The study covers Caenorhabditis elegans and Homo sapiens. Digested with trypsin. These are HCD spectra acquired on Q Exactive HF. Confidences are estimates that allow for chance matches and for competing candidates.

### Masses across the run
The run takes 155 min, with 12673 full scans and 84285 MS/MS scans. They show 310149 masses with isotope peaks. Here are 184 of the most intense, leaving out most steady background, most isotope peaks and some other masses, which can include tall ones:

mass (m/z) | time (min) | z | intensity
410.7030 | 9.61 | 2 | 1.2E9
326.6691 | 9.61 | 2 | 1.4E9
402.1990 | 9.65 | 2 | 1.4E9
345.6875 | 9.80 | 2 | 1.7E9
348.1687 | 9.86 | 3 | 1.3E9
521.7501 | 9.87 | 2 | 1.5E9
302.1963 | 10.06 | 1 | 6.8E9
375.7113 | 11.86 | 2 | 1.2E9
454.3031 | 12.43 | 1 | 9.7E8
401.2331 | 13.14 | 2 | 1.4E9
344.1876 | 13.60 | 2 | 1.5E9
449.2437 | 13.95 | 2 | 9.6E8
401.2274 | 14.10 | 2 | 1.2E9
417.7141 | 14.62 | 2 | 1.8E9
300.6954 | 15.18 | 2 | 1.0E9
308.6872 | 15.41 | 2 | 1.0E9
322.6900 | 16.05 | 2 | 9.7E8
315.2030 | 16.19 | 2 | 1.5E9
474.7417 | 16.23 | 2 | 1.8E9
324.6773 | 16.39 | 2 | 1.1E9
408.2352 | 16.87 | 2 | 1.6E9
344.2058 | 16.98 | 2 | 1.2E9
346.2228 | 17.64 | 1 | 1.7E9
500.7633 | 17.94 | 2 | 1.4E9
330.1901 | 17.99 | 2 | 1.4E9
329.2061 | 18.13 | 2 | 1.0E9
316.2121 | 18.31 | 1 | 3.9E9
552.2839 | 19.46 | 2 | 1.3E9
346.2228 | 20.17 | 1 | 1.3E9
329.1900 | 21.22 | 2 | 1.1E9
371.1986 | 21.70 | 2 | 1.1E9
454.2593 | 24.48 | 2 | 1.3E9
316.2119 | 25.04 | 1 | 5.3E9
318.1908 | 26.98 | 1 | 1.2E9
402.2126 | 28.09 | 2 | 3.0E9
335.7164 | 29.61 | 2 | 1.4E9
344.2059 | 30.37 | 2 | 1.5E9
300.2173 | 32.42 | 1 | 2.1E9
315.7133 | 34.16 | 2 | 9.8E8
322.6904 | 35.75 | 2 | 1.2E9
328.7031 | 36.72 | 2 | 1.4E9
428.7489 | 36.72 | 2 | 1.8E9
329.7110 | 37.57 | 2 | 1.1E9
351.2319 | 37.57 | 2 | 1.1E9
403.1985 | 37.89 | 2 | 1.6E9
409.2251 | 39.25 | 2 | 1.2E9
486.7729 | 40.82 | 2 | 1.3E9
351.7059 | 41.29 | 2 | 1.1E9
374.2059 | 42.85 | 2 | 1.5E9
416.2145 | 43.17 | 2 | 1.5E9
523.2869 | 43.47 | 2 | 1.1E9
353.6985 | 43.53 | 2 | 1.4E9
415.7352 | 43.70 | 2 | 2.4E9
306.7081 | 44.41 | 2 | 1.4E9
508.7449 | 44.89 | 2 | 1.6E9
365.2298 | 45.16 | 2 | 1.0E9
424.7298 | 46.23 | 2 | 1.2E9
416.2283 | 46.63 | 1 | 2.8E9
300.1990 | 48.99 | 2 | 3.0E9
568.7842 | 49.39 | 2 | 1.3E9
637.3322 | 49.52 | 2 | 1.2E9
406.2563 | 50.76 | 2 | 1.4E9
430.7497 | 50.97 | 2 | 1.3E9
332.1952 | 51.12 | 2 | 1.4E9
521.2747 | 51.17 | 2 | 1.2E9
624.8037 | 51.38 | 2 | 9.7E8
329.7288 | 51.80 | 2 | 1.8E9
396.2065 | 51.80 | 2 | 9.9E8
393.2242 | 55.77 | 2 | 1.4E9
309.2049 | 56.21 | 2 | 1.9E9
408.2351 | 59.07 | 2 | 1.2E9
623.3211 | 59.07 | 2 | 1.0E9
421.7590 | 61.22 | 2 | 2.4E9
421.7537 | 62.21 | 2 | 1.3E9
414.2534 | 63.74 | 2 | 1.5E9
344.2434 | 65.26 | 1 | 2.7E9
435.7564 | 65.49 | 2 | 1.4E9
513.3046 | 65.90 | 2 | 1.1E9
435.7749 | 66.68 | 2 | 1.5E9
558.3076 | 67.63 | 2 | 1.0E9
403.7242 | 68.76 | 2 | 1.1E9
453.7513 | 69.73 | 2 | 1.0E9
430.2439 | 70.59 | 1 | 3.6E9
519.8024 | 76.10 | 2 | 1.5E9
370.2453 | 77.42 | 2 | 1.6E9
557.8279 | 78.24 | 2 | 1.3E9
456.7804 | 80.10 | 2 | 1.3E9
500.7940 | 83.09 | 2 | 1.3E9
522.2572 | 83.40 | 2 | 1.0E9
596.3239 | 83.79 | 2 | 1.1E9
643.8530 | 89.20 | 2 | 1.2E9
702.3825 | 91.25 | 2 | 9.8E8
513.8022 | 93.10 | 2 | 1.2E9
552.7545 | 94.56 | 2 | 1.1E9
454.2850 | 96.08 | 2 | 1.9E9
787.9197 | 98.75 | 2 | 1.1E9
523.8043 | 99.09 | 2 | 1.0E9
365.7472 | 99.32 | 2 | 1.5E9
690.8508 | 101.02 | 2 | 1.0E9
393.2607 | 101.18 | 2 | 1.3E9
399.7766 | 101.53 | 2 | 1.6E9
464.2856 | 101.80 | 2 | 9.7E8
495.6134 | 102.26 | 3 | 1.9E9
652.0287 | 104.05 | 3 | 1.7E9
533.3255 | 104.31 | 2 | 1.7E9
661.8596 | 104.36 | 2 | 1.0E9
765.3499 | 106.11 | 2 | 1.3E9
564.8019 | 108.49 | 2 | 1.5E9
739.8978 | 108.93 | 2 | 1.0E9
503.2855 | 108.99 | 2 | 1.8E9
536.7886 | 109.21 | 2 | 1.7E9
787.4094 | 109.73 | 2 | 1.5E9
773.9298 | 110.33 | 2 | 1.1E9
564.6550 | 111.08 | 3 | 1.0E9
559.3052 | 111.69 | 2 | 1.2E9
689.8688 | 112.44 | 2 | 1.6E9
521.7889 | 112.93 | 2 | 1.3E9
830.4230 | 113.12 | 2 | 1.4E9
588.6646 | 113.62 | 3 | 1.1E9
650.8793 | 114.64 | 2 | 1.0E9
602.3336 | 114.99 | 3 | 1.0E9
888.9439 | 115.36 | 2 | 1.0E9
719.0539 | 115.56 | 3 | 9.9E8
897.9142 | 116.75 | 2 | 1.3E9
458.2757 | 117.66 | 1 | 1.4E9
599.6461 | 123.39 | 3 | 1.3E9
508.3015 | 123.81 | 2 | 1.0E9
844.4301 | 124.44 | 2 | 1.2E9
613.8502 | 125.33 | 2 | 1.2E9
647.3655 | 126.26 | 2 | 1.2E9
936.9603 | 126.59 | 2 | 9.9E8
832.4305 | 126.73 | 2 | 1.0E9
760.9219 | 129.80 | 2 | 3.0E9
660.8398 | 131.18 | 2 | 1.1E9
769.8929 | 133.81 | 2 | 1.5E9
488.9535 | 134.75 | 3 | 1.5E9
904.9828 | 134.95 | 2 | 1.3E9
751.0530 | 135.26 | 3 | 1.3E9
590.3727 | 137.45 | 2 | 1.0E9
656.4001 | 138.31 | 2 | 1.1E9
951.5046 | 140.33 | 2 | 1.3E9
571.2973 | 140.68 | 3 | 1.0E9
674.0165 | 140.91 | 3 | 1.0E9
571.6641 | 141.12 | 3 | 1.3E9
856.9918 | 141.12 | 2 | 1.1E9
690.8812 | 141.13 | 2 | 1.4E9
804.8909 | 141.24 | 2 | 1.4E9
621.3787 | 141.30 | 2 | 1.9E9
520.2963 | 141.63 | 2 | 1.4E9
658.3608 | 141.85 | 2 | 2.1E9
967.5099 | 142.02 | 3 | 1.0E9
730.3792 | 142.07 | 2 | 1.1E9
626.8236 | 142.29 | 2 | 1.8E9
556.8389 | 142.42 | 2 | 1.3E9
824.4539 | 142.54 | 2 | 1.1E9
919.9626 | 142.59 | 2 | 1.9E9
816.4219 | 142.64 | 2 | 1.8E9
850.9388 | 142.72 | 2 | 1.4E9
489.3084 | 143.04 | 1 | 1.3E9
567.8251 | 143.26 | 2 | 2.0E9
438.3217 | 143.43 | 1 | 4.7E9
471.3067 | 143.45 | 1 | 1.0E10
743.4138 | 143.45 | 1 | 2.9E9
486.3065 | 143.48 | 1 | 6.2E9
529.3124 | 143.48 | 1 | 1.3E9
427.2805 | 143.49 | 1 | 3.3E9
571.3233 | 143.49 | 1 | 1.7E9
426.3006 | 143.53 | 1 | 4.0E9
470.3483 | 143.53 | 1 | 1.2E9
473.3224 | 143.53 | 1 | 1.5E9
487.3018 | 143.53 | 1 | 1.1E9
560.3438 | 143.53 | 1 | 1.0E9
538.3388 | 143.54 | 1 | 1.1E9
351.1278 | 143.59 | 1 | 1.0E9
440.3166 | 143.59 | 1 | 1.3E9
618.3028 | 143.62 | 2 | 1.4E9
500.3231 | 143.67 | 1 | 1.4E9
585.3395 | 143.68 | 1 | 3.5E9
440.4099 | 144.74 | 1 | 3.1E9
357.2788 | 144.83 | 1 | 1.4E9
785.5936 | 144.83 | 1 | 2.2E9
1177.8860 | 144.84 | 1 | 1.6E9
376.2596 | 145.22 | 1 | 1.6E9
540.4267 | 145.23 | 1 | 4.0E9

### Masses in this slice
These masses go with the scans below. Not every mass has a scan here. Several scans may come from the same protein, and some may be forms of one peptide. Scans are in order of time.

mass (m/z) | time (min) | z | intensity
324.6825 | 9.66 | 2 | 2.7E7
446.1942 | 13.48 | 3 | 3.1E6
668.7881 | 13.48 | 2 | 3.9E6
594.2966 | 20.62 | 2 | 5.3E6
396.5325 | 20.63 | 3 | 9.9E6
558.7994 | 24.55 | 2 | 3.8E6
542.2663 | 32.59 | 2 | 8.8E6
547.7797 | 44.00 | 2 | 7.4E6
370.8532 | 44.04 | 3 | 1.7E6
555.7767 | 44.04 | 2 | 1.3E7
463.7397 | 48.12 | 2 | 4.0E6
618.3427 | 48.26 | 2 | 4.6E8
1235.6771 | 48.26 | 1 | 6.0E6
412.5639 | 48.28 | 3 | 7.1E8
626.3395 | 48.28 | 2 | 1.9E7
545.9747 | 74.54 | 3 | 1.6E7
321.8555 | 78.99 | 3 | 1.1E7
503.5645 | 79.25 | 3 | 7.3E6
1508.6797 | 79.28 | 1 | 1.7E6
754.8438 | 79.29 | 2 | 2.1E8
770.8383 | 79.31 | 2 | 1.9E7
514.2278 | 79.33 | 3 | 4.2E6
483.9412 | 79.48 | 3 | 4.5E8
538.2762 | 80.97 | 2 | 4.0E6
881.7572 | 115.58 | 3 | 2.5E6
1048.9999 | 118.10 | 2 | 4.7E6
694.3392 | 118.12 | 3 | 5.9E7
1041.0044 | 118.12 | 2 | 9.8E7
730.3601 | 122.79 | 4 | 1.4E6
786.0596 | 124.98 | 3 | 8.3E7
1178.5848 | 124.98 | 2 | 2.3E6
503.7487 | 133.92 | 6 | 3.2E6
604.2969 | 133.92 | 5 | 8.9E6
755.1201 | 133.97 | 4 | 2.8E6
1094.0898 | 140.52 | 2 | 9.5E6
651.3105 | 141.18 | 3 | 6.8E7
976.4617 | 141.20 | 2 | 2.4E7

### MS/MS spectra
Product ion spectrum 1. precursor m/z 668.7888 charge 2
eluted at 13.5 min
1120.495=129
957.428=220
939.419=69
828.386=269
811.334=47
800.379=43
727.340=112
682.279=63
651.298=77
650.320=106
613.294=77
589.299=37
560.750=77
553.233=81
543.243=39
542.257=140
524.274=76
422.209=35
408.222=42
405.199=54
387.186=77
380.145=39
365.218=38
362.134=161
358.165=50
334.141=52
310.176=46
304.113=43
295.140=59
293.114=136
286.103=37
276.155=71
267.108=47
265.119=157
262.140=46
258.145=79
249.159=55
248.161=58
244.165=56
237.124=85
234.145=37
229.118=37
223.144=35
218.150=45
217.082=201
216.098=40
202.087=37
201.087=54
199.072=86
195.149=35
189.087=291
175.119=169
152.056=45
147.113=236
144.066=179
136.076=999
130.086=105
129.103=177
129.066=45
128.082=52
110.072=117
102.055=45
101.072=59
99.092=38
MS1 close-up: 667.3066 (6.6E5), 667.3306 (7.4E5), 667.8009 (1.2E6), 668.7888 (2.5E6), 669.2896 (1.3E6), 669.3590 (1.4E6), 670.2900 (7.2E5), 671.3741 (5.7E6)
Peptide: DTYETNAHEEK (99%)
Peak labels: 102.055 imm E; 110.072 imm H; 129.103 y1-H2O+; 130.086 y1-NH3+; 136.076 imm Y; 147.113 y1+; 189.087 a2+; 199.072 b2-H2O+; 216.098 int(TN); 217.082 b2+; 237.124 int(TY-CO); 258.145 y2-H2O+; 265.119 int(TY); 267.108 int(HE); 276.155 y2+; 293.114 int(YE); 362.134 b3-H2O+; 380.145 b3+; 387.186 y3-H2O+; 405.199 y3+; 542.257 y4+; 560.750 y9++; 613.294 y5+; 727.340 y6+; 828.386 y7+; 939.419 y8-H2O+; 957.428 y8+; 1120.495 y9+

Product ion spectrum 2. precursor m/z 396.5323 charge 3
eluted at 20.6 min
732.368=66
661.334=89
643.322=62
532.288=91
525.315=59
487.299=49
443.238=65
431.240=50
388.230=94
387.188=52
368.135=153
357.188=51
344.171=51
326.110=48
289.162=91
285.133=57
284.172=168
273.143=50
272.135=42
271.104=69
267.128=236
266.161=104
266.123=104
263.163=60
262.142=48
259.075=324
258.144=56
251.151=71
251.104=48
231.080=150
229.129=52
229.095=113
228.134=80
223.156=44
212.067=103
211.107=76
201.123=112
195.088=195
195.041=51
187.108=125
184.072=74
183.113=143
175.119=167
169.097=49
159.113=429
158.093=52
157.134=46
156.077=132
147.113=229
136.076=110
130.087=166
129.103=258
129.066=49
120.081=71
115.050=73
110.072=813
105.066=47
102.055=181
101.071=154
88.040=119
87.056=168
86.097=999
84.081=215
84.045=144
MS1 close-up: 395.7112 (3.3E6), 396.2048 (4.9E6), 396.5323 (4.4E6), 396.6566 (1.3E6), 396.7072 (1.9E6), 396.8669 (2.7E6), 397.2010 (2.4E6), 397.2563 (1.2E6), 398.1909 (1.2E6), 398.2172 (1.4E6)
Peptide: LNNNAETFHK (99%)
Peak labels: 84.045 imm E-H2O; 84.081 imm K-NH3; 86.097 imm L/I; 87.056 imm N; 102.055 imm E; 110.072 imm H; 120.081 imm F; 129.103 y1-H2O+; 130.087 y1-NH3+; 147.113 y1+; 211.107 b2-NH3+; 228.134 b2+; 266.161 y2-H2O+; 284.172 y2+; 431.240 y3+; 532.288 y4+; 643.322 y5-H2O+; 661.334 y5+; 732.368 y6+

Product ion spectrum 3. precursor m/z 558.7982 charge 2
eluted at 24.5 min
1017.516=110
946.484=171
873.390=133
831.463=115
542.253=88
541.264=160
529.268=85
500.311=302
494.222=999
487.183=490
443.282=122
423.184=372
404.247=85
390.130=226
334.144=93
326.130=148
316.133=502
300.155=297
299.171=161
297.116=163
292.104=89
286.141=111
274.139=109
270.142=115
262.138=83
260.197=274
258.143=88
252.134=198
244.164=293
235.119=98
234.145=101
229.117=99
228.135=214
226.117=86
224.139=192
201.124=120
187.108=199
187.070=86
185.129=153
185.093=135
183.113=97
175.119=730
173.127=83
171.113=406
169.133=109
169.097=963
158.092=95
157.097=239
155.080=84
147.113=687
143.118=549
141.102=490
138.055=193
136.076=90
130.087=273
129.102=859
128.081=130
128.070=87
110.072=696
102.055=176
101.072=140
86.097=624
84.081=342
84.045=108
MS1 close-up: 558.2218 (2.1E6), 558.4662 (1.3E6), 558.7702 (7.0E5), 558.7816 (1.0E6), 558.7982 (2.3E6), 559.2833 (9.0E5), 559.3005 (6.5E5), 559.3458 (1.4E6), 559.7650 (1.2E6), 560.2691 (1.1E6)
Peptide: VADGLQEAK(cm)K (55%)
Peak labels: 84.045 imm E-H2O; 84.081 imm K-NH3; 86.097 imm L/I; 101.072 imm Q; 102.055 imm E; 129.102 y1-H2O+; 130.087 y1-NH3+; 143.118 a2+; 147.113 y1+; 171.113 b2+; 258.143 a3+; 286.141 b3+; 299.171 int(GLQ); 404.247 y3+; 831.463 y7+; 946.484 y8+; 1017.516 y9+

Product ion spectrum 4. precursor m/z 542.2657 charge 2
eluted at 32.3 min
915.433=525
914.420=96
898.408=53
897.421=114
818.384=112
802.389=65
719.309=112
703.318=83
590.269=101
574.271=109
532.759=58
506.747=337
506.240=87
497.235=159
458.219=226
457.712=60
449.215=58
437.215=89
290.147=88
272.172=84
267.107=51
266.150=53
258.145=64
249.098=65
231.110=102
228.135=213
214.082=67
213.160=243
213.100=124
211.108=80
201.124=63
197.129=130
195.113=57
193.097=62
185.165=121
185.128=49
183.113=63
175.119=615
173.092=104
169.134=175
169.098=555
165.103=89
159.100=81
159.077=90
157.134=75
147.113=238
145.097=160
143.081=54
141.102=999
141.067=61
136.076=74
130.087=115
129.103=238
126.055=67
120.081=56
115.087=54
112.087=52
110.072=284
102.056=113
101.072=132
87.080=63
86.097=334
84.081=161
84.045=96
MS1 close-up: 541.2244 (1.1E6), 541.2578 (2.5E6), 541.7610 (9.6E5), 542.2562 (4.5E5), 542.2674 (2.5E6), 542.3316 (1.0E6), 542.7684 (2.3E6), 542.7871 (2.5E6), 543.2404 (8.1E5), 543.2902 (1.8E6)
Peptide: APPVEH(ox)FDR (60%) or APP(ox)VEHFDR (10%)
Peak labels (first sequence): 84.045 imm E-H2O; 102.056 imm E; 110.072 imm H; 112.087 imm R-NH3; 120.081 imm F; 141.102 a2+; 169.098 b2+; 169.134 int(PV-CO); 175.119 y1+; 195.113 int(PP); 197.129 int(PV); 266.150 b3+; 290.147 y2+; 437.215 y3+; 449.215 y7-H2O++; 458.219 y7++; 506.747 y8++; 590.269 y4+; 719.309 y5+; 818.384 y6+; 897.421 y7-H2O+; 898.408 y7-NH3+; 915.433 y7+

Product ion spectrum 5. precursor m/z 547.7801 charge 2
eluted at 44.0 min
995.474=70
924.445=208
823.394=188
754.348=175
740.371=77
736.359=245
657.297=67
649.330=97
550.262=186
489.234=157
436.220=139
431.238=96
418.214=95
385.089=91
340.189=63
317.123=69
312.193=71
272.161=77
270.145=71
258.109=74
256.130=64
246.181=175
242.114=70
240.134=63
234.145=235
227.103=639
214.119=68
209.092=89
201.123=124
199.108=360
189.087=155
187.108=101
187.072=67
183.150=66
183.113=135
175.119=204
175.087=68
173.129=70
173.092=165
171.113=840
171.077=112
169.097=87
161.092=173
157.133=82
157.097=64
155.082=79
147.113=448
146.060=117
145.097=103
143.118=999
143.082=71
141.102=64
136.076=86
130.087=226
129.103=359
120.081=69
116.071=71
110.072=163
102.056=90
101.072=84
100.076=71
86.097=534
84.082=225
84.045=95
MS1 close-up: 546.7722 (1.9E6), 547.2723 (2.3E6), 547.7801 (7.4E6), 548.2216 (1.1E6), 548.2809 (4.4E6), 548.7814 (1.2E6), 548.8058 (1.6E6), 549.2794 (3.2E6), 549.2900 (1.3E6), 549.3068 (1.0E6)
Peptide: VATSSVNW(ox)SK (90%)
Peak labels: 84.082 imm K-NH3; 129.103 y1-H2O+; 130.087 y1-NH3+; 143.118 a2+; 147.113 y1+; 171.113 b2+; 234.145 y2+; 272.161 b3+; 418.214 y3-H2O+; 436.220 y3+; 489.234 y9-H2O++; 550.262 y4+; 649.330 y5+; 736.359 y6+; 823.394 y7+; 924.445 y8+; 995.474 y9+

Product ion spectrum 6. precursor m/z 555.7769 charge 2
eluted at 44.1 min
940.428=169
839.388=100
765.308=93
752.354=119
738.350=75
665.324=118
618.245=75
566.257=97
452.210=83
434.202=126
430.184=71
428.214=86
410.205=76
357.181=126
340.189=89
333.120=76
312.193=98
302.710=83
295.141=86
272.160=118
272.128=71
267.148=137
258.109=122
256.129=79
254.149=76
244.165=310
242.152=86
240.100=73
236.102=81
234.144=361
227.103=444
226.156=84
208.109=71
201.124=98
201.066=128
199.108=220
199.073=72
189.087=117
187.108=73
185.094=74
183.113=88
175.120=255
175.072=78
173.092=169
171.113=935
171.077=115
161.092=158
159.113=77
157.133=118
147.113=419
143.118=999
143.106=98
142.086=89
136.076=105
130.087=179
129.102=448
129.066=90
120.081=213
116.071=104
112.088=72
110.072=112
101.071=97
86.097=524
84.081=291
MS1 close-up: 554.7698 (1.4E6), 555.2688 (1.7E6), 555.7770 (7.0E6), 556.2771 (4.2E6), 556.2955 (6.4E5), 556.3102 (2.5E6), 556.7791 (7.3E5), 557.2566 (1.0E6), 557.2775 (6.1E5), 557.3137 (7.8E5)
Compared with scan 5, this peptide measures about 15.99 Da heavier. Recurring here: that scan's b2+, b3+, y1+ and y2+. Shifted by that mass: scan 5's y3+ to 452.210, y4+ to 566.257, y5+ to 665.324, y6+ to 752.354, y7+ to 839.388.
Peptide: VATSSVNW(diox)SK (90%)
Peak labels: 84.081 imm K-NH3; 129.102 y1-H2O+; 130.087 y1-NH3+; 143.118 a2+; 147.113 y1+; 159.113 int(SV-CO); 161.092 int(TS-CO); 171.077 int(TS-H2O); 171.113 b2+; 173.092 int(AT); 175.072 int(SS); 187.108 int(SV); 189.087 int(TS); 234.144 y2+; 244.165 a3+; 254.149 b3-H2O+; 272.160 b3+; 333.120 int(NW(diox)); 428.214 b5-H2O+; 434.202 y3-H2O+; 452.210 y3+; 566.257 y4+; 665.324 y5+; 752.354 y6+; 839.388 y7+; 940.428 y8+

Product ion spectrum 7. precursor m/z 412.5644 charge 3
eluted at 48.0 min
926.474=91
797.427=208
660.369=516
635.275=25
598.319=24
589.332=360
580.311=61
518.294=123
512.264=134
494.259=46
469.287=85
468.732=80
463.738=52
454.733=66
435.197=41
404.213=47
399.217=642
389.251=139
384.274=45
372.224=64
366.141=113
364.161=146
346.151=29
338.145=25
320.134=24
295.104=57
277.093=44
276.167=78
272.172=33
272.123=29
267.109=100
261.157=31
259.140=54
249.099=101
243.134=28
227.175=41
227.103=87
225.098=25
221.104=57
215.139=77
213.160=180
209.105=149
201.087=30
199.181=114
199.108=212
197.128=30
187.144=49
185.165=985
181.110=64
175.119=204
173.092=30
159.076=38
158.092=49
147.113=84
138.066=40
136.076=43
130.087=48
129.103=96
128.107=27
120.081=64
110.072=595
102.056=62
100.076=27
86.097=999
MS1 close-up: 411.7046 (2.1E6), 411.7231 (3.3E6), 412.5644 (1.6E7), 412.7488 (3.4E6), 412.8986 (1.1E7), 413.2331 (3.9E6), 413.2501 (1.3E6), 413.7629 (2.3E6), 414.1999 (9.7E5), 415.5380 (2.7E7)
Peptide: LVPEHAAELTR (99%)
Peak labels: 86.097 imm L/I; 102.056 imm E; 110.072 imm H; 158.092 y1-NH3+; 173.092 int(AE-CO); 175.119 y1+; 181.110 int(HA-CO); 185.165 a2+; 187.144 int(LT-CO); 197.128 int(VP); 199.108 int(PE-CO); 201.087 int(AE); 209.105 int(HA); 213.160 b2+; 215.139 int(LT); 227.103 int(PE); 243.134 int(EL); 249.099 int(EH-H2O); 259.140 y2-NH3+; 267.109 int(EH); 272.123 int(AAE); 276.167 y2+; 320.134 int(EHA-H2O); 338.145 int(EHA); 346.151 int(PEH-H2O); 364.161 int(PEH); 372.224 y3-NH3+; 389.251 y3+; 399.217 y7++; 435.197 int(PEHA); 454.733 y8-H2O++; 463.738 y8++; 512.264 y9++; 518.294 y4+; 589.332 y5+; 635.275 int(PEHAAE); 660.369 y6+; 797.427 y7+; 926.474 y8+

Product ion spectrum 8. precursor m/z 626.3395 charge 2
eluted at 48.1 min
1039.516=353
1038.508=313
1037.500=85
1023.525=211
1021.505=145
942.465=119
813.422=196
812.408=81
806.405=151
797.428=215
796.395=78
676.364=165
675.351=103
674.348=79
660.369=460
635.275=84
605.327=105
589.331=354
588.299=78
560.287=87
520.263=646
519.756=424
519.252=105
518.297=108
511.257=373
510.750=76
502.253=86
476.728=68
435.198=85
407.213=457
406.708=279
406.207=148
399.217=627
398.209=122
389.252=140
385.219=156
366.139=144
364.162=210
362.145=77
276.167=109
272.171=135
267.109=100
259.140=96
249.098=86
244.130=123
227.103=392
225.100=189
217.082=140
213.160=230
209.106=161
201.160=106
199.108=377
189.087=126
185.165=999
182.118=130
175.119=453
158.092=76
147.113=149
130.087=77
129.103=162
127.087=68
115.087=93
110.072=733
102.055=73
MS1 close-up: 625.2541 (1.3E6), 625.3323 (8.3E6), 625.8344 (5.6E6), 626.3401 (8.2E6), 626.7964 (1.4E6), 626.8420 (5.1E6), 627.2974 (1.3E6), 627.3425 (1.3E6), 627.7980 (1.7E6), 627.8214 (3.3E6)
Against scan 7, this peptide measures about 15.99 Da heavier. Recurring here: that scan's b2+, y1+, y2+, y3+, y4+, y5+ and y6+. Moved by the same mass, divided by the ion's charge: that scan's y7+ to 813.422, y7++ to 407.213, y8+ to 942.465, y9++ to 520.263.
Peptide: LVPEH(ox)AAELTR (70%)
Peak labels: 102.055 imm E; 110.072 imm H; 158.092 y1-NH3+; 175.119 y1+; 185.165 a2+; 199.108 int(PE-CO); 213.160 b2+; 225.100 int(H(ox)A); 227.103 int(PE); 259.140 y2-NH3+; 276.167 y2+; 389.252 y3+; 398.209 y7-H2O++; 407.213 y7++; 511.257 y9-H2O++; 518.297 y4+; 520.263 y9++; 589.331 y5+; 660.369 y6+; 796.395 y7-NH3+; 813.422 y7+; 942.465 y8+; 1021.505 y9-H2O+; 1039.516 y9+

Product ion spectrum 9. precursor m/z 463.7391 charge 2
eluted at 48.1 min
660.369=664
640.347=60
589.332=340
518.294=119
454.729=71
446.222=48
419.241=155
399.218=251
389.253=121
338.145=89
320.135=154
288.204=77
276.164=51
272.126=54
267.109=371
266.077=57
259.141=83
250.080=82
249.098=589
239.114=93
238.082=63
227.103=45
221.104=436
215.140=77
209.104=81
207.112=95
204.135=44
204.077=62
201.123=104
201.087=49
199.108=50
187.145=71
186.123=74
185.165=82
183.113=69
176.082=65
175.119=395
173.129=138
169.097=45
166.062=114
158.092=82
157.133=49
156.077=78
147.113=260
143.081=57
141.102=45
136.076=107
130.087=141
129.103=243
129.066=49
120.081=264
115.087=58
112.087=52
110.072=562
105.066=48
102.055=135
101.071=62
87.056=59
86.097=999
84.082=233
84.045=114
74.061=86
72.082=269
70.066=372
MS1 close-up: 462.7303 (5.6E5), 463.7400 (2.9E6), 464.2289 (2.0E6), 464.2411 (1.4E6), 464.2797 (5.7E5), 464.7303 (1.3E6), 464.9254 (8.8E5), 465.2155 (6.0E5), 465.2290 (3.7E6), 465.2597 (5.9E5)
Against scan 7, this peptide measures about 309.21 Da lighter. Recurring here: scan 7's y1+, y2+, y3+, y4+, y5+, y6+ and y7++.
Peptide: EHAAELTR (99%)
Peak labels: 74.061 imm T; 84.045 imm E-H2O; 86.097 imm L/I; 102.055 a1+; 110.072 imm H; 112.087 imm R-NH3; 115.087 int(AA-CO); 143.081 int(AA); 158.092 y1-NH3+; 175.119 y1+; 187.145 int(LT-CO); 201.087 int(AE); 209.104 int(HA); 215.140 int(LT); 239.114 a2+; 249.098 b2-H2O+; 259.141 y2-NH3+; 267.109 b2+; 272.126 int(AAE); 276.164 y2+; 320.135 b3-H2O+; 338.145 b3+; 389.253 y3+; 399.218 y7++; 454.729 prec-H2O++; 518.294 y4+; 589.332 y5+; 660.369 y6+

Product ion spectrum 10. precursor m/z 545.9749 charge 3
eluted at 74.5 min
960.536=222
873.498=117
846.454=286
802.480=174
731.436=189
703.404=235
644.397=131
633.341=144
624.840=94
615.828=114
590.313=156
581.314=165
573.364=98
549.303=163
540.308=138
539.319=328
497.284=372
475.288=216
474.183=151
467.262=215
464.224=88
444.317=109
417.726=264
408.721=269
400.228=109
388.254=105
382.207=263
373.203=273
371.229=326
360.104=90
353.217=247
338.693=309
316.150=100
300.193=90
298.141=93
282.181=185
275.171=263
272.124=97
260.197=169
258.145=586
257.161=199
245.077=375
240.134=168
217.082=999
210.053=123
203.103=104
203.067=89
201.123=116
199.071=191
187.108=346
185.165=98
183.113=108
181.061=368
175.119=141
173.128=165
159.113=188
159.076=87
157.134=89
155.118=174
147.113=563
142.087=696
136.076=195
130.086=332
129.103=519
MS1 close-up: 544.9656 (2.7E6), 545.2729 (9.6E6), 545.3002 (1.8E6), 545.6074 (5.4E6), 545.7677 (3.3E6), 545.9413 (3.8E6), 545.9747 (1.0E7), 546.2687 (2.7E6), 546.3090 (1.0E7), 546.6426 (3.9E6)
Peptide: K(cm)ALPAHSAVLDSLQK (75%)
Peak labels: 129.103 y1-H2O+; 130.086 y1-NH3+; 147.113 y1+; 159.076 int(SA); 159.113 a1+; 173.128 int(SL-CO); 183.113 int(SL-H2O); 201.123 int(SL); 203.067 int(DS); 240.134 b2-H2O+; 257.161 y2-H2O+; 258.145 b2+; 275.171 y2+; 282.181 int(ALP); 298.141 int(LDS-H2O); 316.150 int(LDS); 338.693 b6++; 353.217 b3-H2O+; 371.229 b3+; 373.203 b7-H2O++; 382.207 b7++; 388.254 y3+; 408.721 b8-H2O++; 417.726 b8++; 464.224 int(PAHSA); 467.262 b9++; 475.288 y4+; 539.319 b5+; 549.303 y10++; 581.314 b11++; 590.313 y5+; 615.828 b12-H2O++; 624.840 b12++; 633.341 y12++; 703.404 y6+; 802.480 y7+; 873.498 y8+; 960.536 y9+

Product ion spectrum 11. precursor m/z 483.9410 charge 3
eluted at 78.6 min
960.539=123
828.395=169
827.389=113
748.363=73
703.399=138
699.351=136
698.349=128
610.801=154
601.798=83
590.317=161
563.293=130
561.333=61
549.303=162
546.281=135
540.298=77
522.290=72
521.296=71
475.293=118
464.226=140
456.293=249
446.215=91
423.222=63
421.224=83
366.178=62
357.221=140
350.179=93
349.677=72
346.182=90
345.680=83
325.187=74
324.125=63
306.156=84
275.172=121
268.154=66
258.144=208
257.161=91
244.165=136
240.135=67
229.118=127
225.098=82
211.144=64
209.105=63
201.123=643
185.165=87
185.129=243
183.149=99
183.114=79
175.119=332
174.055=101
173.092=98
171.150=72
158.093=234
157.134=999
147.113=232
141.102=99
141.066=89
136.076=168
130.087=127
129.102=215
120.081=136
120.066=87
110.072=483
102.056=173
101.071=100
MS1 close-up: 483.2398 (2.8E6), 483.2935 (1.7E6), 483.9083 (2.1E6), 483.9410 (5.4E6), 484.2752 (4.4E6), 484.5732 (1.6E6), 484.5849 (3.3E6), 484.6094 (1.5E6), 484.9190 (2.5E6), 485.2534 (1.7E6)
Peptide: ALPAHSAVLDSLQK (99%)
Peak labels: 101.071 imm Q; 110.072 imm H; 129.102 y1-H2O+; 130.087 y1-NH3+; 147.113 y1+; 157.134 a2+; 185.129 b2+; 257.161 y2-H2O+; 258.144 y2-NH3+; 275.172 y2+; 306.156 int(PAH); 464.226 int(PAHSA); 475.293 y4+; 540.298 y10-H2O++; 549.303 y10++; 563.293 int(PAHSAV); 590.317 y5+; 703.399 y6+; 960.539 y9+

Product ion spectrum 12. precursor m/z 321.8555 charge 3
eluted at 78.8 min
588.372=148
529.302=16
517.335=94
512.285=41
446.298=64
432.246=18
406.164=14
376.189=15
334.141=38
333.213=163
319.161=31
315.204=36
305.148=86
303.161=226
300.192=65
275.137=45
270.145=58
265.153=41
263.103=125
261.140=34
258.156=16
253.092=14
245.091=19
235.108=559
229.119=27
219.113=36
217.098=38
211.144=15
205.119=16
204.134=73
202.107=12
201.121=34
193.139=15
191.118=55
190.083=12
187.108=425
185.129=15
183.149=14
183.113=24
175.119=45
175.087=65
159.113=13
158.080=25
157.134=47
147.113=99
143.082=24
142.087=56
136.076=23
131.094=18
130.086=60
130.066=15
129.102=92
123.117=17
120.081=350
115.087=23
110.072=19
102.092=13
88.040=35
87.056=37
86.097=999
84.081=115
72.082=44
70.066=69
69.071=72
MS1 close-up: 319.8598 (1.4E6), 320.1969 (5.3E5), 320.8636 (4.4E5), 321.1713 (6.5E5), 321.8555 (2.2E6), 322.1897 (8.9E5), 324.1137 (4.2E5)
Peptide: IDFAALK(cm)K (75%)
Peak labels: 84.081 imm K-NH3; 86.097 imm L/I; 88.040 imm D; 120.081 imm F; 129.102 y1-H2O+; 130.086 y1-NH3+; 147.113 y1+; 201.121 a2+; 229.119 b2+; 315.204 y2-H2O+; 333.213 y2+; 334.141 int(DFA); 376.189 b3+; 446.298 y3+; 517.335 y4+; 588.372 y5+

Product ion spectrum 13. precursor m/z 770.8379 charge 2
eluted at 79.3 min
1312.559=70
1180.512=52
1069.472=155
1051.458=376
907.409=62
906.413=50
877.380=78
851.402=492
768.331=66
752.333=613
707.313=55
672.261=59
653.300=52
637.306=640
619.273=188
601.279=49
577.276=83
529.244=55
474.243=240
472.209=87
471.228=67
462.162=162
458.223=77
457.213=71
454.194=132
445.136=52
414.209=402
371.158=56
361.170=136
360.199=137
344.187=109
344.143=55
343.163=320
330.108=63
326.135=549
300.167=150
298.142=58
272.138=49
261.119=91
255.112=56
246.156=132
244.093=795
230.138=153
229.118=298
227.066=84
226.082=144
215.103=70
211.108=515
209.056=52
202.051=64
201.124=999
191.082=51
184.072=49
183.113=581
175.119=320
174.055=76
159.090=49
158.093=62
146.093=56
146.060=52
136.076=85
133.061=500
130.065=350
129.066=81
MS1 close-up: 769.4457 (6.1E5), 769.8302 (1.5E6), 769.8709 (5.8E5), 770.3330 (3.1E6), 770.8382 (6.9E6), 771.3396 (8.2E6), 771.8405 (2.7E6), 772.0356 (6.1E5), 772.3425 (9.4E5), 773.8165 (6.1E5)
Peptide: EVDQW(diox)VDYNNAR (90%)
Peak labels: 136.076 imm Y; 158.093 y1-NH3+; 159.090 imm W; 175.119 y1+; 201.124 a2+; 211.108 b2-H2O+; 215.103 int(VD); 229.118 b2+; 244.093 int(DQ); 246.156 y2+; 326.135 b3-H2O+; 343.163 int(VDQ); 344.143 b3+; 360.199 y3+; 454.194 b4-H2O+; 457.213 y4-NH3+; 462.162 int(DQW(diox)); 472.209 b4+; 474.243 y4+; 637.306 y5+; 672.261 b5-H2O+; 752.333 y6+; 851.402 y7+; 1051.458 y8-H2O+; 1069.472 y8+; 1180.512 y9-NH3+; 1312.559 y10+

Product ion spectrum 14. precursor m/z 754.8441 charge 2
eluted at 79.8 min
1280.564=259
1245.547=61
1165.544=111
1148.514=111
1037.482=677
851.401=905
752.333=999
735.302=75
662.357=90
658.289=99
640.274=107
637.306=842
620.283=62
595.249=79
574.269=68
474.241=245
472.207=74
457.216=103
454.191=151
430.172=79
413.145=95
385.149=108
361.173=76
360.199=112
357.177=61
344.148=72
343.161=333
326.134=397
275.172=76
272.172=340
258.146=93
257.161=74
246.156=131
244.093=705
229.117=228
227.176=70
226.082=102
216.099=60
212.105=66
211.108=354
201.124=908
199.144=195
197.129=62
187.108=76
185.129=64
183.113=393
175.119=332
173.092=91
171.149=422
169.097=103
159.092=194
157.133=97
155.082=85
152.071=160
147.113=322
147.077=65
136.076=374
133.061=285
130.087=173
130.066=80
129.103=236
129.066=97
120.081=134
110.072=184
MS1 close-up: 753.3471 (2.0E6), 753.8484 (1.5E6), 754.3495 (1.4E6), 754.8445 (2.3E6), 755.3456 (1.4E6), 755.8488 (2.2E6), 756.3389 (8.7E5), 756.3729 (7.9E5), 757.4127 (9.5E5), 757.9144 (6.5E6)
Compared with scan 13, the neutral mass is about 31.99 Da lighter. Recurring here: that scan's b4+, y1+, y2+, y3+, y4+, y5+, y6+ and y7+. Moved by the same mass: scan 13's y8+ to 1037.482, y10+ to 1280.564.
Peptide: EVDQWVDYNNAR (99%)
Peak labels: 136.076 imm Y; 159.092 imm W; 175.119 y1+; 201.124 a2+; 211.108 b2-H2O+; 216.099 int(DQ-CO); 229.117 b2+; 244.093 int(DQ); 246.156 y2+; 326.134 b3-H2O+; 343.161 int(VDQ); 344.148 b3+; 360.199 y3+; 430.172 int(DQW); 454.191 b4-H2O+; 457.216 y4-NH3+; 472.207 b4+; 474.241 y4+; 574.269 y9-H2O++; 620.283 y5-NH3+; 637.306 y5+; 640.274 b5-H2O+; 658.289 b5+; 735.302 y6-NH3+; 752.333 y6+; 851.401 y7+; 1037.482 y8+; 1148.514 y9-NH3+; 1165.544 y9+; 1280.564 y10+

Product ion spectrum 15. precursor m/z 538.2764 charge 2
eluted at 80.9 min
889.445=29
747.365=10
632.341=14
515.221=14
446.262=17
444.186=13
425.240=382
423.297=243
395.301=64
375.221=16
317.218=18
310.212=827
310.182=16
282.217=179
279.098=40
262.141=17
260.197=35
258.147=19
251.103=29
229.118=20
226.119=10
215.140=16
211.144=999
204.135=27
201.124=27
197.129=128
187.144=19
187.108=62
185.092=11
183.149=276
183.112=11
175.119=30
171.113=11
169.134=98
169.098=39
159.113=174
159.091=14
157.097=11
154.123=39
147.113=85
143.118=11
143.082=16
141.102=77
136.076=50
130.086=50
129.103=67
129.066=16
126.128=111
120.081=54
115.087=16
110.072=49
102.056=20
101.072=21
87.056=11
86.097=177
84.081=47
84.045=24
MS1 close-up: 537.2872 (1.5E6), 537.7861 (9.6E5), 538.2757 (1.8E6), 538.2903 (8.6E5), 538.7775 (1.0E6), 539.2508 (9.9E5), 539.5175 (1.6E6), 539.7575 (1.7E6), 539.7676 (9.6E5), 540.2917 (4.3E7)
Peptide: SVAADWALDK (90%)
Peak labels: 84.081 imm K-NH3; 86.097 imm L/I; 129.103 y1-H2O+; 130.086 y1-NH3+; 147.113 y1+; 159.091 imm W; 159.113 a2+; 169.098 b2-H2O+; 187.108 b2+; 258.147 b3+; 262.141 y2+; 375.221 y3+; 446.262 y4+; 632.341 y5+; 747.365 y6+; 889.445 y8+

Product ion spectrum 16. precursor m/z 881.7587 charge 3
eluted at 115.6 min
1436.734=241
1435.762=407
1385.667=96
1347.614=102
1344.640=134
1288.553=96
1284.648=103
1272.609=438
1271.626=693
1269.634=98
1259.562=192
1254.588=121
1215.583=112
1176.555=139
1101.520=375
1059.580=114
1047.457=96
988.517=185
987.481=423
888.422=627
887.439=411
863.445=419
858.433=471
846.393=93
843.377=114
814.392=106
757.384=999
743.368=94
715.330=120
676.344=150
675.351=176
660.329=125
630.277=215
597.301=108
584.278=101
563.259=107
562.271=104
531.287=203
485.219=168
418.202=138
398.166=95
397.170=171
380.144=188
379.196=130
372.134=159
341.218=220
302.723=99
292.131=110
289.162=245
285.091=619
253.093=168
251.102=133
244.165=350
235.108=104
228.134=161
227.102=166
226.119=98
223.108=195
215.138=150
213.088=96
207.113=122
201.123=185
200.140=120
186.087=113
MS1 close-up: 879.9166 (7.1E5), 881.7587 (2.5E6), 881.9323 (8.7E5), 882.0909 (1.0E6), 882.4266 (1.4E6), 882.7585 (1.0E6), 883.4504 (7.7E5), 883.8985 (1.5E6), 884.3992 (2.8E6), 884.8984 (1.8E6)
Peptide: YQN(deam)RIPDPC(cam)NIGLNETPEIENR (80%) or YQNRIPDPC(cam)N(deam)IGLNETPEIENR (15%)
Peak labels (first sequence): 200.140 int(NI-CO); 213.088 int(PD); 227.102 int(PE); 228.134 int(NI); 289.162 y2+; 292.131 b2+; 372.134 int(PC(cam)N); 379.196 y6++; 418.202 y3+; 485.219 int(PC(cam)NI); 531.287 y4+; 563.259 b4+; 630.277 b10++; 660.329 y5+; 676.344 b5+; 715.330 b12++; 757.384 y6+; 858.433 y7+; 888.422 b7+; 987.481 y8+; 1101.520 y9+; 1176.555 y20++; 1254.588 y11-NH3+; 1259.562 b10+; 1271.626 y11+

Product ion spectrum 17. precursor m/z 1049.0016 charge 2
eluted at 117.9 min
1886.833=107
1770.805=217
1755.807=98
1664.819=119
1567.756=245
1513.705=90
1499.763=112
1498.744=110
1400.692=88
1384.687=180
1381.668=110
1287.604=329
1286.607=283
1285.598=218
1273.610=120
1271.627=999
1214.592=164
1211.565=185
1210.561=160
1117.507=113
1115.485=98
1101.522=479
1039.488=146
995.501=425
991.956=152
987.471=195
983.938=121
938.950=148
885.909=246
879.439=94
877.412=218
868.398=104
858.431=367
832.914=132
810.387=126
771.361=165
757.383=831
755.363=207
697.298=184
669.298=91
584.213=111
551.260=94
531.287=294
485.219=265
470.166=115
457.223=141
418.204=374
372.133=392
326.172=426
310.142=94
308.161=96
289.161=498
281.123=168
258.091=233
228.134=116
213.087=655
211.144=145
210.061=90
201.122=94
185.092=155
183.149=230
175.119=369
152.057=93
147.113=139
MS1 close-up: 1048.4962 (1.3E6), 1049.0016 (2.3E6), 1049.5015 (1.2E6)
Peptide: IPDP(ox)C(cam)NIGLNETPEIENR (70%)
Peak labels: 175.119 y1+; 183.149 a2+; 185.092 int(PD-CO); 211.144 b2+; 213.087 int(PD); 228.134 int(NI); 289.161 y2+; 308.161 b3-H2O+; 326.172 b3+; 418.204 y3+; 531.287 y4+; 551.260 y9++; 757.383 y6+; 858.431 y7+; 877.412 y15-H2O++; 983.938 y17-NH3++; 987.471 y8+; 1101.522 y9+; 1214.592 y10+; 1271.627 y11+; 1384.687 y12+; 1498.744 y13+; 1886.833 y16+

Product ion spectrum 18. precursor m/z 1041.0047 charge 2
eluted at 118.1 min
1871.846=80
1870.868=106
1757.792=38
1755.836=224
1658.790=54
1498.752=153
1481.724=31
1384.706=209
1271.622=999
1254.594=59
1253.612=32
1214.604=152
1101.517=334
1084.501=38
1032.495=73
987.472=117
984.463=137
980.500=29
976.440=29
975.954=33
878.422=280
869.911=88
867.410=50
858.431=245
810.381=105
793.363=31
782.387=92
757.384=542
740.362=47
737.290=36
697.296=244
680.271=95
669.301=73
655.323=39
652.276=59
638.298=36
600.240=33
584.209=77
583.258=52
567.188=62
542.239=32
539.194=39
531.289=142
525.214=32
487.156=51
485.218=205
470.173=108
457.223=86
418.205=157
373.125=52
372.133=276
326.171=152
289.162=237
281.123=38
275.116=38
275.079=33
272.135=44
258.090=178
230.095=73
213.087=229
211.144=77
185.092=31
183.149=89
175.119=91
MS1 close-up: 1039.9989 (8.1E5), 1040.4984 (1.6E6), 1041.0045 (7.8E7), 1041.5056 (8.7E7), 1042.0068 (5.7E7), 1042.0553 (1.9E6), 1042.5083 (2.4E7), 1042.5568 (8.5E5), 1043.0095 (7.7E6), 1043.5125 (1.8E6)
Peptide: IPDPC(cam)NIGLNETPEIENR (99%)
Peak labels: 175.119 y1+; 183.149 a2+; 185.092 int(PD-CO); 211.144 b2+; 213.087 int(PD); 230.095 int(PC(cam)-CO); 258.090 int(PC(cam)); 272.135 y2-NH3+; 275.079 int(C(cam)N); 289.162 y2+; 326.171 b3+; 372.133 int(PC(cam)N); 418.205 y3+; 470.173 int(PDPC(cam)); 485.218 int(PC(cam)NI); 531.289 y4+; 542.239 int(PC(cam)NIG); 583.258 b5+; 655.323 int(PC(cam)NIGL); 669.301 a6+; 680.271 b6-NH3+; 697.296 b6+; 740.362 y6-NH3+; 757.384 y6+; 782.387 a7+; 793.363 b7-NH3+; 810.381 b7+; 858.431 y7+; 867.410 b8+; 869.911 y15-NH3++; 878.422 y15++; 975.954 y17-NH3++; 984.463 y17++; 987.472 y8+; 1032.495 prec-NH3++; 1084.501 y9-NH3+; 1101.517 y9+; 1214.604 y10+; 1253.612 y11-H2O+; 1254.594 y11-NH3+; 1271.622 y11+; 1384.706 y12+; 1481.724 y13-NH3+; 1498.752 y13+; 1658.790 y14+; 1755.836 y15+; 1870.868 y16+

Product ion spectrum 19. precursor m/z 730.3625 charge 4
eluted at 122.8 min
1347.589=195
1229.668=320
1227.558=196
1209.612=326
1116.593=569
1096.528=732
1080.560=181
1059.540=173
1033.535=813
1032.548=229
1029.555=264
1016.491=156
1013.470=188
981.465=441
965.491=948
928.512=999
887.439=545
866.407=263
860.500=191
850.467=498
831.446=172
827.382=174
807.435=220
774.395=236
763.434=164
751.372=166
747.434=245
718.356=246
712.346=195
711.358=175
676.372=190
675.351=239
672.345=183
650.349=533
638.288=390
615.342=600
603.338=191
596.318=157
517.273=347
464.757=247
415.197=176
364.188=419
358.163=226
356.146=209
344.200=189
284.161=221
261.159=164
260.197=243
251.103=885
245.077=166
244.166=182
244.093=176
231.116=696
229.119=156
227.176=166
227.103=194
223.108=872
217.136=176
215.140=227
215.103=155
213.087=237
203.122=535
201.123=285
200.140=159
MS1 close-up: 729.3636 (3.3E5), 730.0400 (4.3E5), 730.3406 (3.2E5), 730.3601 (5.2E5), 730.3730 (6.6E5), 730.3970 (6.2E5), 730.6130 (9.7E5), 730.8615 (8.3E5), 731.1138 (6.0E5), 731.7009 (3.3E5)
Peptide: YQNRIPDPC(cam)NIGLNETPEIEN(deam)RFK (45%) or YQNRIPDPC(cam)NIGLNETPEIENR(cit)FK (10%)
Peak labels (first sequence): 517.273 y8++; 675.351 b5+; 774.395 y13++; 807.435 y6+; 887.439 b7+; 1016.491 y17++; 1033.535 y8+

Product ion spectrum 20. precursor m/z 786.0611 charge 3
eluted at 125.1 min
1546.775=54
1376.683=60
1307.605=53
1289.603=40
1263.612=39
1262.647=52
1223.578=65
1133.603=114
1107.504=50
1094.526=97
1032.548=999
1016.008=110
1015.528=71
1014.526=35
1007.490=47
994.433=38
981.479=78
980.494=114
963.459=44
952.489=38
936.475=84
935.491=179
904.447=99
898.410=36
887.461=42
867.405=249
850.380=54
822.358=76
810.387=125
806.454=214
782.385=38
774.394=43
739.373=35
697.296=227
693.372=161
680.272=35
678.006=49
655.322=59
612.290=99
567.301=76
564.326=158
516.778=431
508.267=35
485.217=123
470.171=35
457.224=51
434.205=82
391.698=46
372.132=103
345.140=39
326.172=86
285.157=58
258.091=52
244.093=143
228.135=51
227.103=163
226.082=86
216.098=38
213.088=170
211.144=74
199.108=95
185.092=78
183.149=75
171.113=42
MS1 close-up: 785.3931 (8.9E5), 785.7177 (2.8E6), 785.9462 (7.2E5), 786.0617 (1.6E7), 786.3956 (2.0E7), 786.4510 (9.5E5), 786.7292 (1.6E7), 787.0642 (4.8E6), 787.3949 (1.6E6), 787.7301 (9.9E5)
Against scan 18, this peptide measures about 275.17 Da heavier. The peaks in common include that scan's b2+, b3+, b6+, b7+ and b8+. Moved by the same mass: scan 18's y2+ to 564.326 (y4+ here), y3+ to 693.372 (y5+ here), y4+ to 806.454 (y6+ here), y6+ to 1032.548 (y8+ here), y7+ to 1133.603 (y9+ here).
Peptide: IPDPC(cam)NIGLNETPEIENRFK (90%) or PIDPC(cam)NIGLNETPEIENRFK (5%)
Peak labels (first sequence): 171.113 int(IG); 183.149 a2+; 185.092 int(PD-CO); 199.108 int(TP); 211.144 b2+; 213.088 int(PD); 216.098 int(NE-CO); 226.082 int(NE-H2O); 227.103 int(PE); 228.135 int(NI); 244.093 int(NE); 258.091 int(PC(cam)); 285.157 int(NIG); 326.172 b3+; 345.140 int(NET); 372.132 int(PC(cam)N); 470.171 int(PDPC(cam)); 485.217 int(PC(cam)NI); 508.267 y8-NH3++; 516.778 y8++; 564.326 y4+; 567.301 y9++; 655.322 int(PC(cam)NIGL); 680.272 b6-NH3+; 693.372 y5+; 697.296 b6+; 739.373 int(PEIENR); 782.385 a7+; 806.454 y6+; 810.387 b7+; 850.380 b8-NH3+; 867.405 b8+; 887.461 y15++; 935.491 y7+; 952.489 a9+; 963.459 b9-NH3+; 980.494 b9+; 1007.490 y17-NH3++; 1014.526 y8-H2O+; 1015.528 y8-NH3+; 1016.008 y17++; 1032.548 y8+; 1094.526 b10+; 1133.603 y9+; 1223.578 b11+; 1262.647 y10+; 1307.605 b12-NH3+; 1376.683 y11+; 1546.775 y13+

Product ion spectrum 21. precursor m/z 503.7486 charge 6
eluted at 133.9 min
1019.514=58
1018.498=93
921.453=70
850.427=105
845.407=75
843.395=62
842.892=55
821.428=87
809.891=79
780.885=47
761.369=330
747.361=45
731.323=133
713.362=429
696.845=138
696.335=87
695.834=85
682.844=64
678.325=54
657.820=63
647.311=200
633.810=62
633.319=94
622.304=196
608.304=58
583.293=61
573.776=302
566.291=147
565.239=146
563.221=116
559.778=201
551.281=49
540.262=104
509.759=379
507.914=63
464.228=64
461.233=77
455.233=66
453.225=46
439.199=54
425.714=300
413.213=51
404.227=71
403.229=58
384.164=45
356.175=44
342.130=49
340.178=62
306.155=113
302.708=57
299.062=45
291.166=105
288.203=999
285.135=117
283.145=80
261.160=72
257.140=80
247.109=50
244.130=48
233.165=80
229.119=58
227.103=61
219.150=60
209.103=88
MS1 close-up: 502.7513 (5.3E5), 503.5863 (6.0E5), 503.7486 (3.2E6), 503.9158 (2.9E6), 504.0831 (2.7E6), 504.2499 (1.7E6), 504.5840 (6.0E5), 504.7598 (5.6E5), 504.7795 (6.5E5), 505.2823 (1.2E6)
Peptide: APPVEHFDRQHFVEYFPAHFYDLR (99%)
Peak labels: 209.103 int(AH); 229.119 int(VE); 257.140 int(HF-CO); 285.135 int(HF); 288.203 y2+; 306.155 int(PAH); 340.178 y8+++; 403.229 y3+; 425.714 y6++; 453.225 int(FPAH); 461.233 y7++; 509.759 y8++; 563.221 int(HFYD); 566.291 y4+; 583.293 y9++; 657.820 b11++; 696.335 y5-NH3+; 713.362 y5+; 747.361 y17+++; 780.885 b13++; 845.407 b14++; 850.427 y6+; 921.453 y7+

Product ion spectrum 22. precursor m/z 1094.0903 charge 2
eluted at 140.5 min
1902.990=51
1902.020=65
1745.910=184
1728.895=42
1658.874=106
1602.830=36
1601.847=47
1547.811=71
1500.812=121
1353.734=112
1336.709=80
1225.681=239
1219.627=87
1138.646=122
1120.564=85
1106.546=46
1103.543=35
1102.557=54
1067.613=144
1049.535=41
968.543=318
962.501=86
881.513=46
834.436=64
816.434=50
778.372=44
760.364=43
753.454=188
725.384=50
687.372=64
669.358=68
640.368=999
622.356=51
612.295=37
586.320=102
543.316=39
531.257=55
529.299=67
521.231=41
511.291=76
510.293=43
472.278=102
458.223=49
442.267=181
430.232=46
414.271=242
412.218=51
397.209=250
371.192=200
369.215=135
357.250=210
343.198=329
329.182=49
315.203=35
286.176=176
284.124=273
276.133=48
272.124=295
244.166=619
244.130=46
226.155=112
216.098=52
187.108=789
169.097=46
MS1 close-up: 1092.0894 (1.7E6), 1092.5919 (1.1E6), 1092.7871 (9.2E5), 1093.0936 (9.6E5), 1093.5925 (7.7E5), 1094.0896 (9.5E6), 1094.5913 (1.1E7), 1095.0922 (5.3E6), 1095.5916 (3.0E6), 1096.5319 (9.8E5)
Peptide: VK(cm)GVSGTFQSAVSQLPADLPK (75%)
Peak labels: 169.097 int(PA); 187.108 int(VS); 216.098 int(QS); 226.155 y2-H2O+; 244.130 int(K(cm)G); 244.166 y2+; 276.133 int(FQ); 284.124 int(PAD); 286.176 b2+; 315.203 a3+; 329.182 int(SQL); 343.198 b3+; 357.250 y3+; 397.209 int(LPAD); 414.271 a4+; 430.232 int(K(cm)GVS); 442.267 b4+; 472.278 y4+; 511.291 b5-H2O+; 529.299 b5+; 543.316 y5+; 586.320 b6+; 622.356 y6-H2O+; 640.368 y6+; 669.358 b7-H2O+; 687.372 b7+; 753.454 y7+; 816.434 b8-H2O+; 834.436 b8+; 881.513 y8+; 962.501 b9+; 968.543 y9+; 1049.535 b10+; 1067.613 y10+; 1102.557 b11-H2O+; 1103.543 b11-NH3+; 1120.564 b11+; 1138.646 y11+; 1219.627 b12+; 1225.681 y12+; 1336.709 y13-NH3+; 1353.734 y13+; 1500.812 y14+; 1547.811 b15+; 1601.847 y15+; 1658.874 y16+; 1728.895 y17-NH3+; 1745.910 y17+

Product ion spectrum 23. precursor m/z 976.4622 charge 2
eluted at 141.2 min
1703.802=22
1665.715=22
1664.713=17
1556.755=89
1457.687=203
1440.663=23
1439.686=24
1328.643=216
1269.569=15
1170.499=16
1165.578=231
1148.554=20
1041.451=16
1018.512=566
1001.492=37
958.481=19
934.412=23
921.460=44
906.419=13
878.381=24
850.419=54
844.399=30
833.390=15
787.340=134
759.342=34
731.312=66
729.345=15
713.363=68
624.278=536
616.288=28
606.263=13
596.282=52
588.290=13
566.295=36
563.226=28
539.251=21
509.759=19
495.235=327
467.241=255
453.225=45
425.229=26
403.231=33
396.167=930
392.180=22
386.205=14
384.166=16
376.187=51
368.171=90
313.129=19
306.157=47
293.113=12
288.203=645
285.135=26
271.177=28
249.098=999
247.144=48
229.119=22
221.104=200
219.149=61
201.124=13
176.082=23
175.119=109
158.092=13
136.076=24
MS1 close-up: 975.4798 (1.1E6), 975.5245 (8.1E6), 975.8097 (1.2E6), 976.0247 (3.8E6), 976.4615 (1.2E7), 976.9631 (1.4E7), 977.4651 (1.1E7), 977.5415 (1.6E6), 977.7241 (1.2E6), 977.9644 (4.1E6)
Compared with scan 21, the neutral mass is about 1065.54 Da lighter. The peaks in common include scan 21's y2+, y3+, y4+, y5+, y6+, y7+ and y8++.
Peptide: (pyro)-QHFVEYFPAHFYDLR (99%)
Peak labels: 136.076 imm Y; 158.092 y1-NH3+; 175.119 y1+; 201.124 int(VE-CO); 219.149 int(FV-CO); 221.104 a2+; 229.119 int(VE); 247.144 int(FV); 249.098 b2+; 271.177 y2-NH3+; 285.135 int(HF); 288.203 y2+; 293.113 int(EY); 306.157 int(PAH); 368.171 a3+; 376.187 int(FVE); 386.205 y3-NH3+; 392.180 int(VEY); 396.167 b3+; 403.231 y3+; 453.225 int(FPAH); 467.241 a4+; 495.235 b4+; 509.759 y8++; 539.251 int(FVEY); 563.226 int(HFYD); 566.295 y4+; 596.282 a5+; 606.263 b5-H2O+; 616.288 int(PAHFY); 624.278 b5+; 713.363 y5+; 729.345 y11++; 731.312 int(PAHFYD); 759.342 a6+; 787.340 b6+; 833.390 y6-NH3+; 850.419 y6+; 906.419 a7+; 921.460 y7+; 934.412 b7+; 1001.492 y8-NH3+; 1018.512 y8+; 1148.554 y9-NH3+; 1165.578 y9+; 1328.643 y10+; 1439.686 y11-H2O+; 1440.663 y11-NH3+; 1457.687 y11+; 1556.755 y12+; 1664.713 b13+; 1665.715 b13+ iso1

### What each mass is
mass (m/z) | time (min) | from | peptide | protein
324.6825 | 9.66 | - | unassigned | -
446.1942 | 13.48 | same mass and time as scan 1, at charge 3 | DTYETNAHEEK | rbm-28
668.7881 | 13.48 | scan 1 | DTYETNAHEEK | rbm-28
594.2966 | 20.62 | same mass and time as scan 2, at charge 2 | LNNNAETFHK | rbm-28
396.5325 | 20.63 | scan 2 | LNNNAETFHK | rbm-28
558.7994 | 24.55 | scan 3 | VADGLQEAK(cm)K (uncertain) | atp-5, if the peptide is right
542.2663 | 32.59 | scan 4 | APPVEH(ox)FDR (uncertain) | atp-5, if the peptide is right
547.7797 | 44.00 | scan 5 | VATSSVNW(ox)SK | atp-5
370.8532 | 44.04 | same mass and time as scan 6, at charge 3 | VATSSVNW(diox)SK | atp-5
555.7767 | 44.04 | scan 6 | VATSSVNW(diox)SK | atp-5
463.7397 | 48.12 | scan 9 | EHAAELTR | atp-5
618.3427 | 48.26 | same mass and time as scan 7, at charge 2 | LVPEHAAELTR | atp-5
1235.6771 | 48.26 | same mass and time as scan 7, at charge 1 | LVPEHAAELTR | atp-5
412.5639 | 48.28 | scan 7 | LVPEHAAELTR | atp-5
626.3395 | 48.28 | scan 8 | LVPEH(ox)AAELTR (uncertain) | atp-5, if the peptide is right
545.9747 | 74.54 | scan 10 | K(cm)ALPAHSAVLDSLQK (uncertain) | atp-5, if the peptide is right
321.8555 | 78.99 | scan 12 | IDFAALK(cm)K (uncertain) | atp-5, if the peptide is right
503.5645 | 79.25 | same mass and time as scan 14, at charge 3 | EVDQWVDYNNAR | atp-5
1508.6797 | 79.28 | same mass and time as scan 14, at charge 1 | EVDQWVDYNNAR | atp-5
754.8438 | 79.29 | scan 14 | EVDQWVDYNNAR | atp-5
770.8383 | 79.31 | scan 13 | EVDQW(diox)VDYNNAR | atp-5
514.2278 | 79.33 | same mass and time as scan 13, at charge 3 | EVDQW(diox)VDYNNAR | atp-5
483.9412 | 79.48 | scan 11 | ALPAHSAVLDSLQK | atp-5
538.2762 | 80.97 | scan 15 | SVAADWALDK | rbm-28
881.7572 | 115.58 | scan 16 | YQN(deam)RIPDPC(cam)NIGLNETPEIENR (site uncertain) | atp-5
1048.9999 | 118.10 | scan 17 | IPDP(ox)C(cam)NIGLNETPEIENR (uncertain) | atp-5, if the peptide is right
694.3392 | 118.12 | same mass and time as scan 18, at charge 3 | IPDPC(cam)NIGLNETPEIENR | atp-5
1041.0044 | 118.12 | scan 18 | IPDPC(cam)NIGLNETPEIENR | atp-5
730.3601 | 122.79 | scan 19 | YQNRIPDPC(cam)NIGLNETPEIEN(deam)RFK (only a guess) | atp-5, if the peptide is right
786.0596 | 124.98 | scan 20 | IPDPC(cam)NIGLNETPEIENRFK | atp-5
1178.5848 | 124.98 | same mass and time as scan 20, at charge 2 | IPDPC(cam)NIGLNETPEIENRFK | atp-5
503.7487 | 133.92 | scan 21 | APPVEHFDRQHFVEYFPAHFYDLR | atp-5
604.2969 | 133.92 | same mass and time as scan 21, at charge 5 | APPVEHFDRQHFVEYFPAHFYDLR | atp-5
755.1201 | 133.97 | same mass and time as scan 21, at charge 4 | APPVEHFDRQHFVEYFPAHFYDLR | atp-5
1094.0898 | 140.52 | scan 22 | VK(cm)GVSGTFQSAVSQLPADLPK (uncertain) | atp-5, if the peptide is right
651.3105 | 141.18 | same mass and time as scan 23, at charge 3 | (pyro)-QHFVEYFPAHFYDLR | atp-5
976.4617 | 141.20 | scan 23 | (pyro)-QHFVEYFPAHFYDLR | atp-5

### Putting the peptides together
- Scans 1, 2 and 15: 3 peptides of RRM domain-containing protein (rbm-28, O62325). These scans cover residues 166-186 and 482-491 of its 608 residues.
- Scans 5, 6, 7, 9, 11, 13, 14, 16, 18, 20, 21 and 23: 10 peptides of ATP synthase subunit d, mitochondrial (atp-5, Q17763). These scans cover residues 8-17, 22-32, 62-75, 94-105 and 130-177 of its 191 residues. Scans 3, 4, 8, 10, 12, 17, 19 and 22 may belong here too.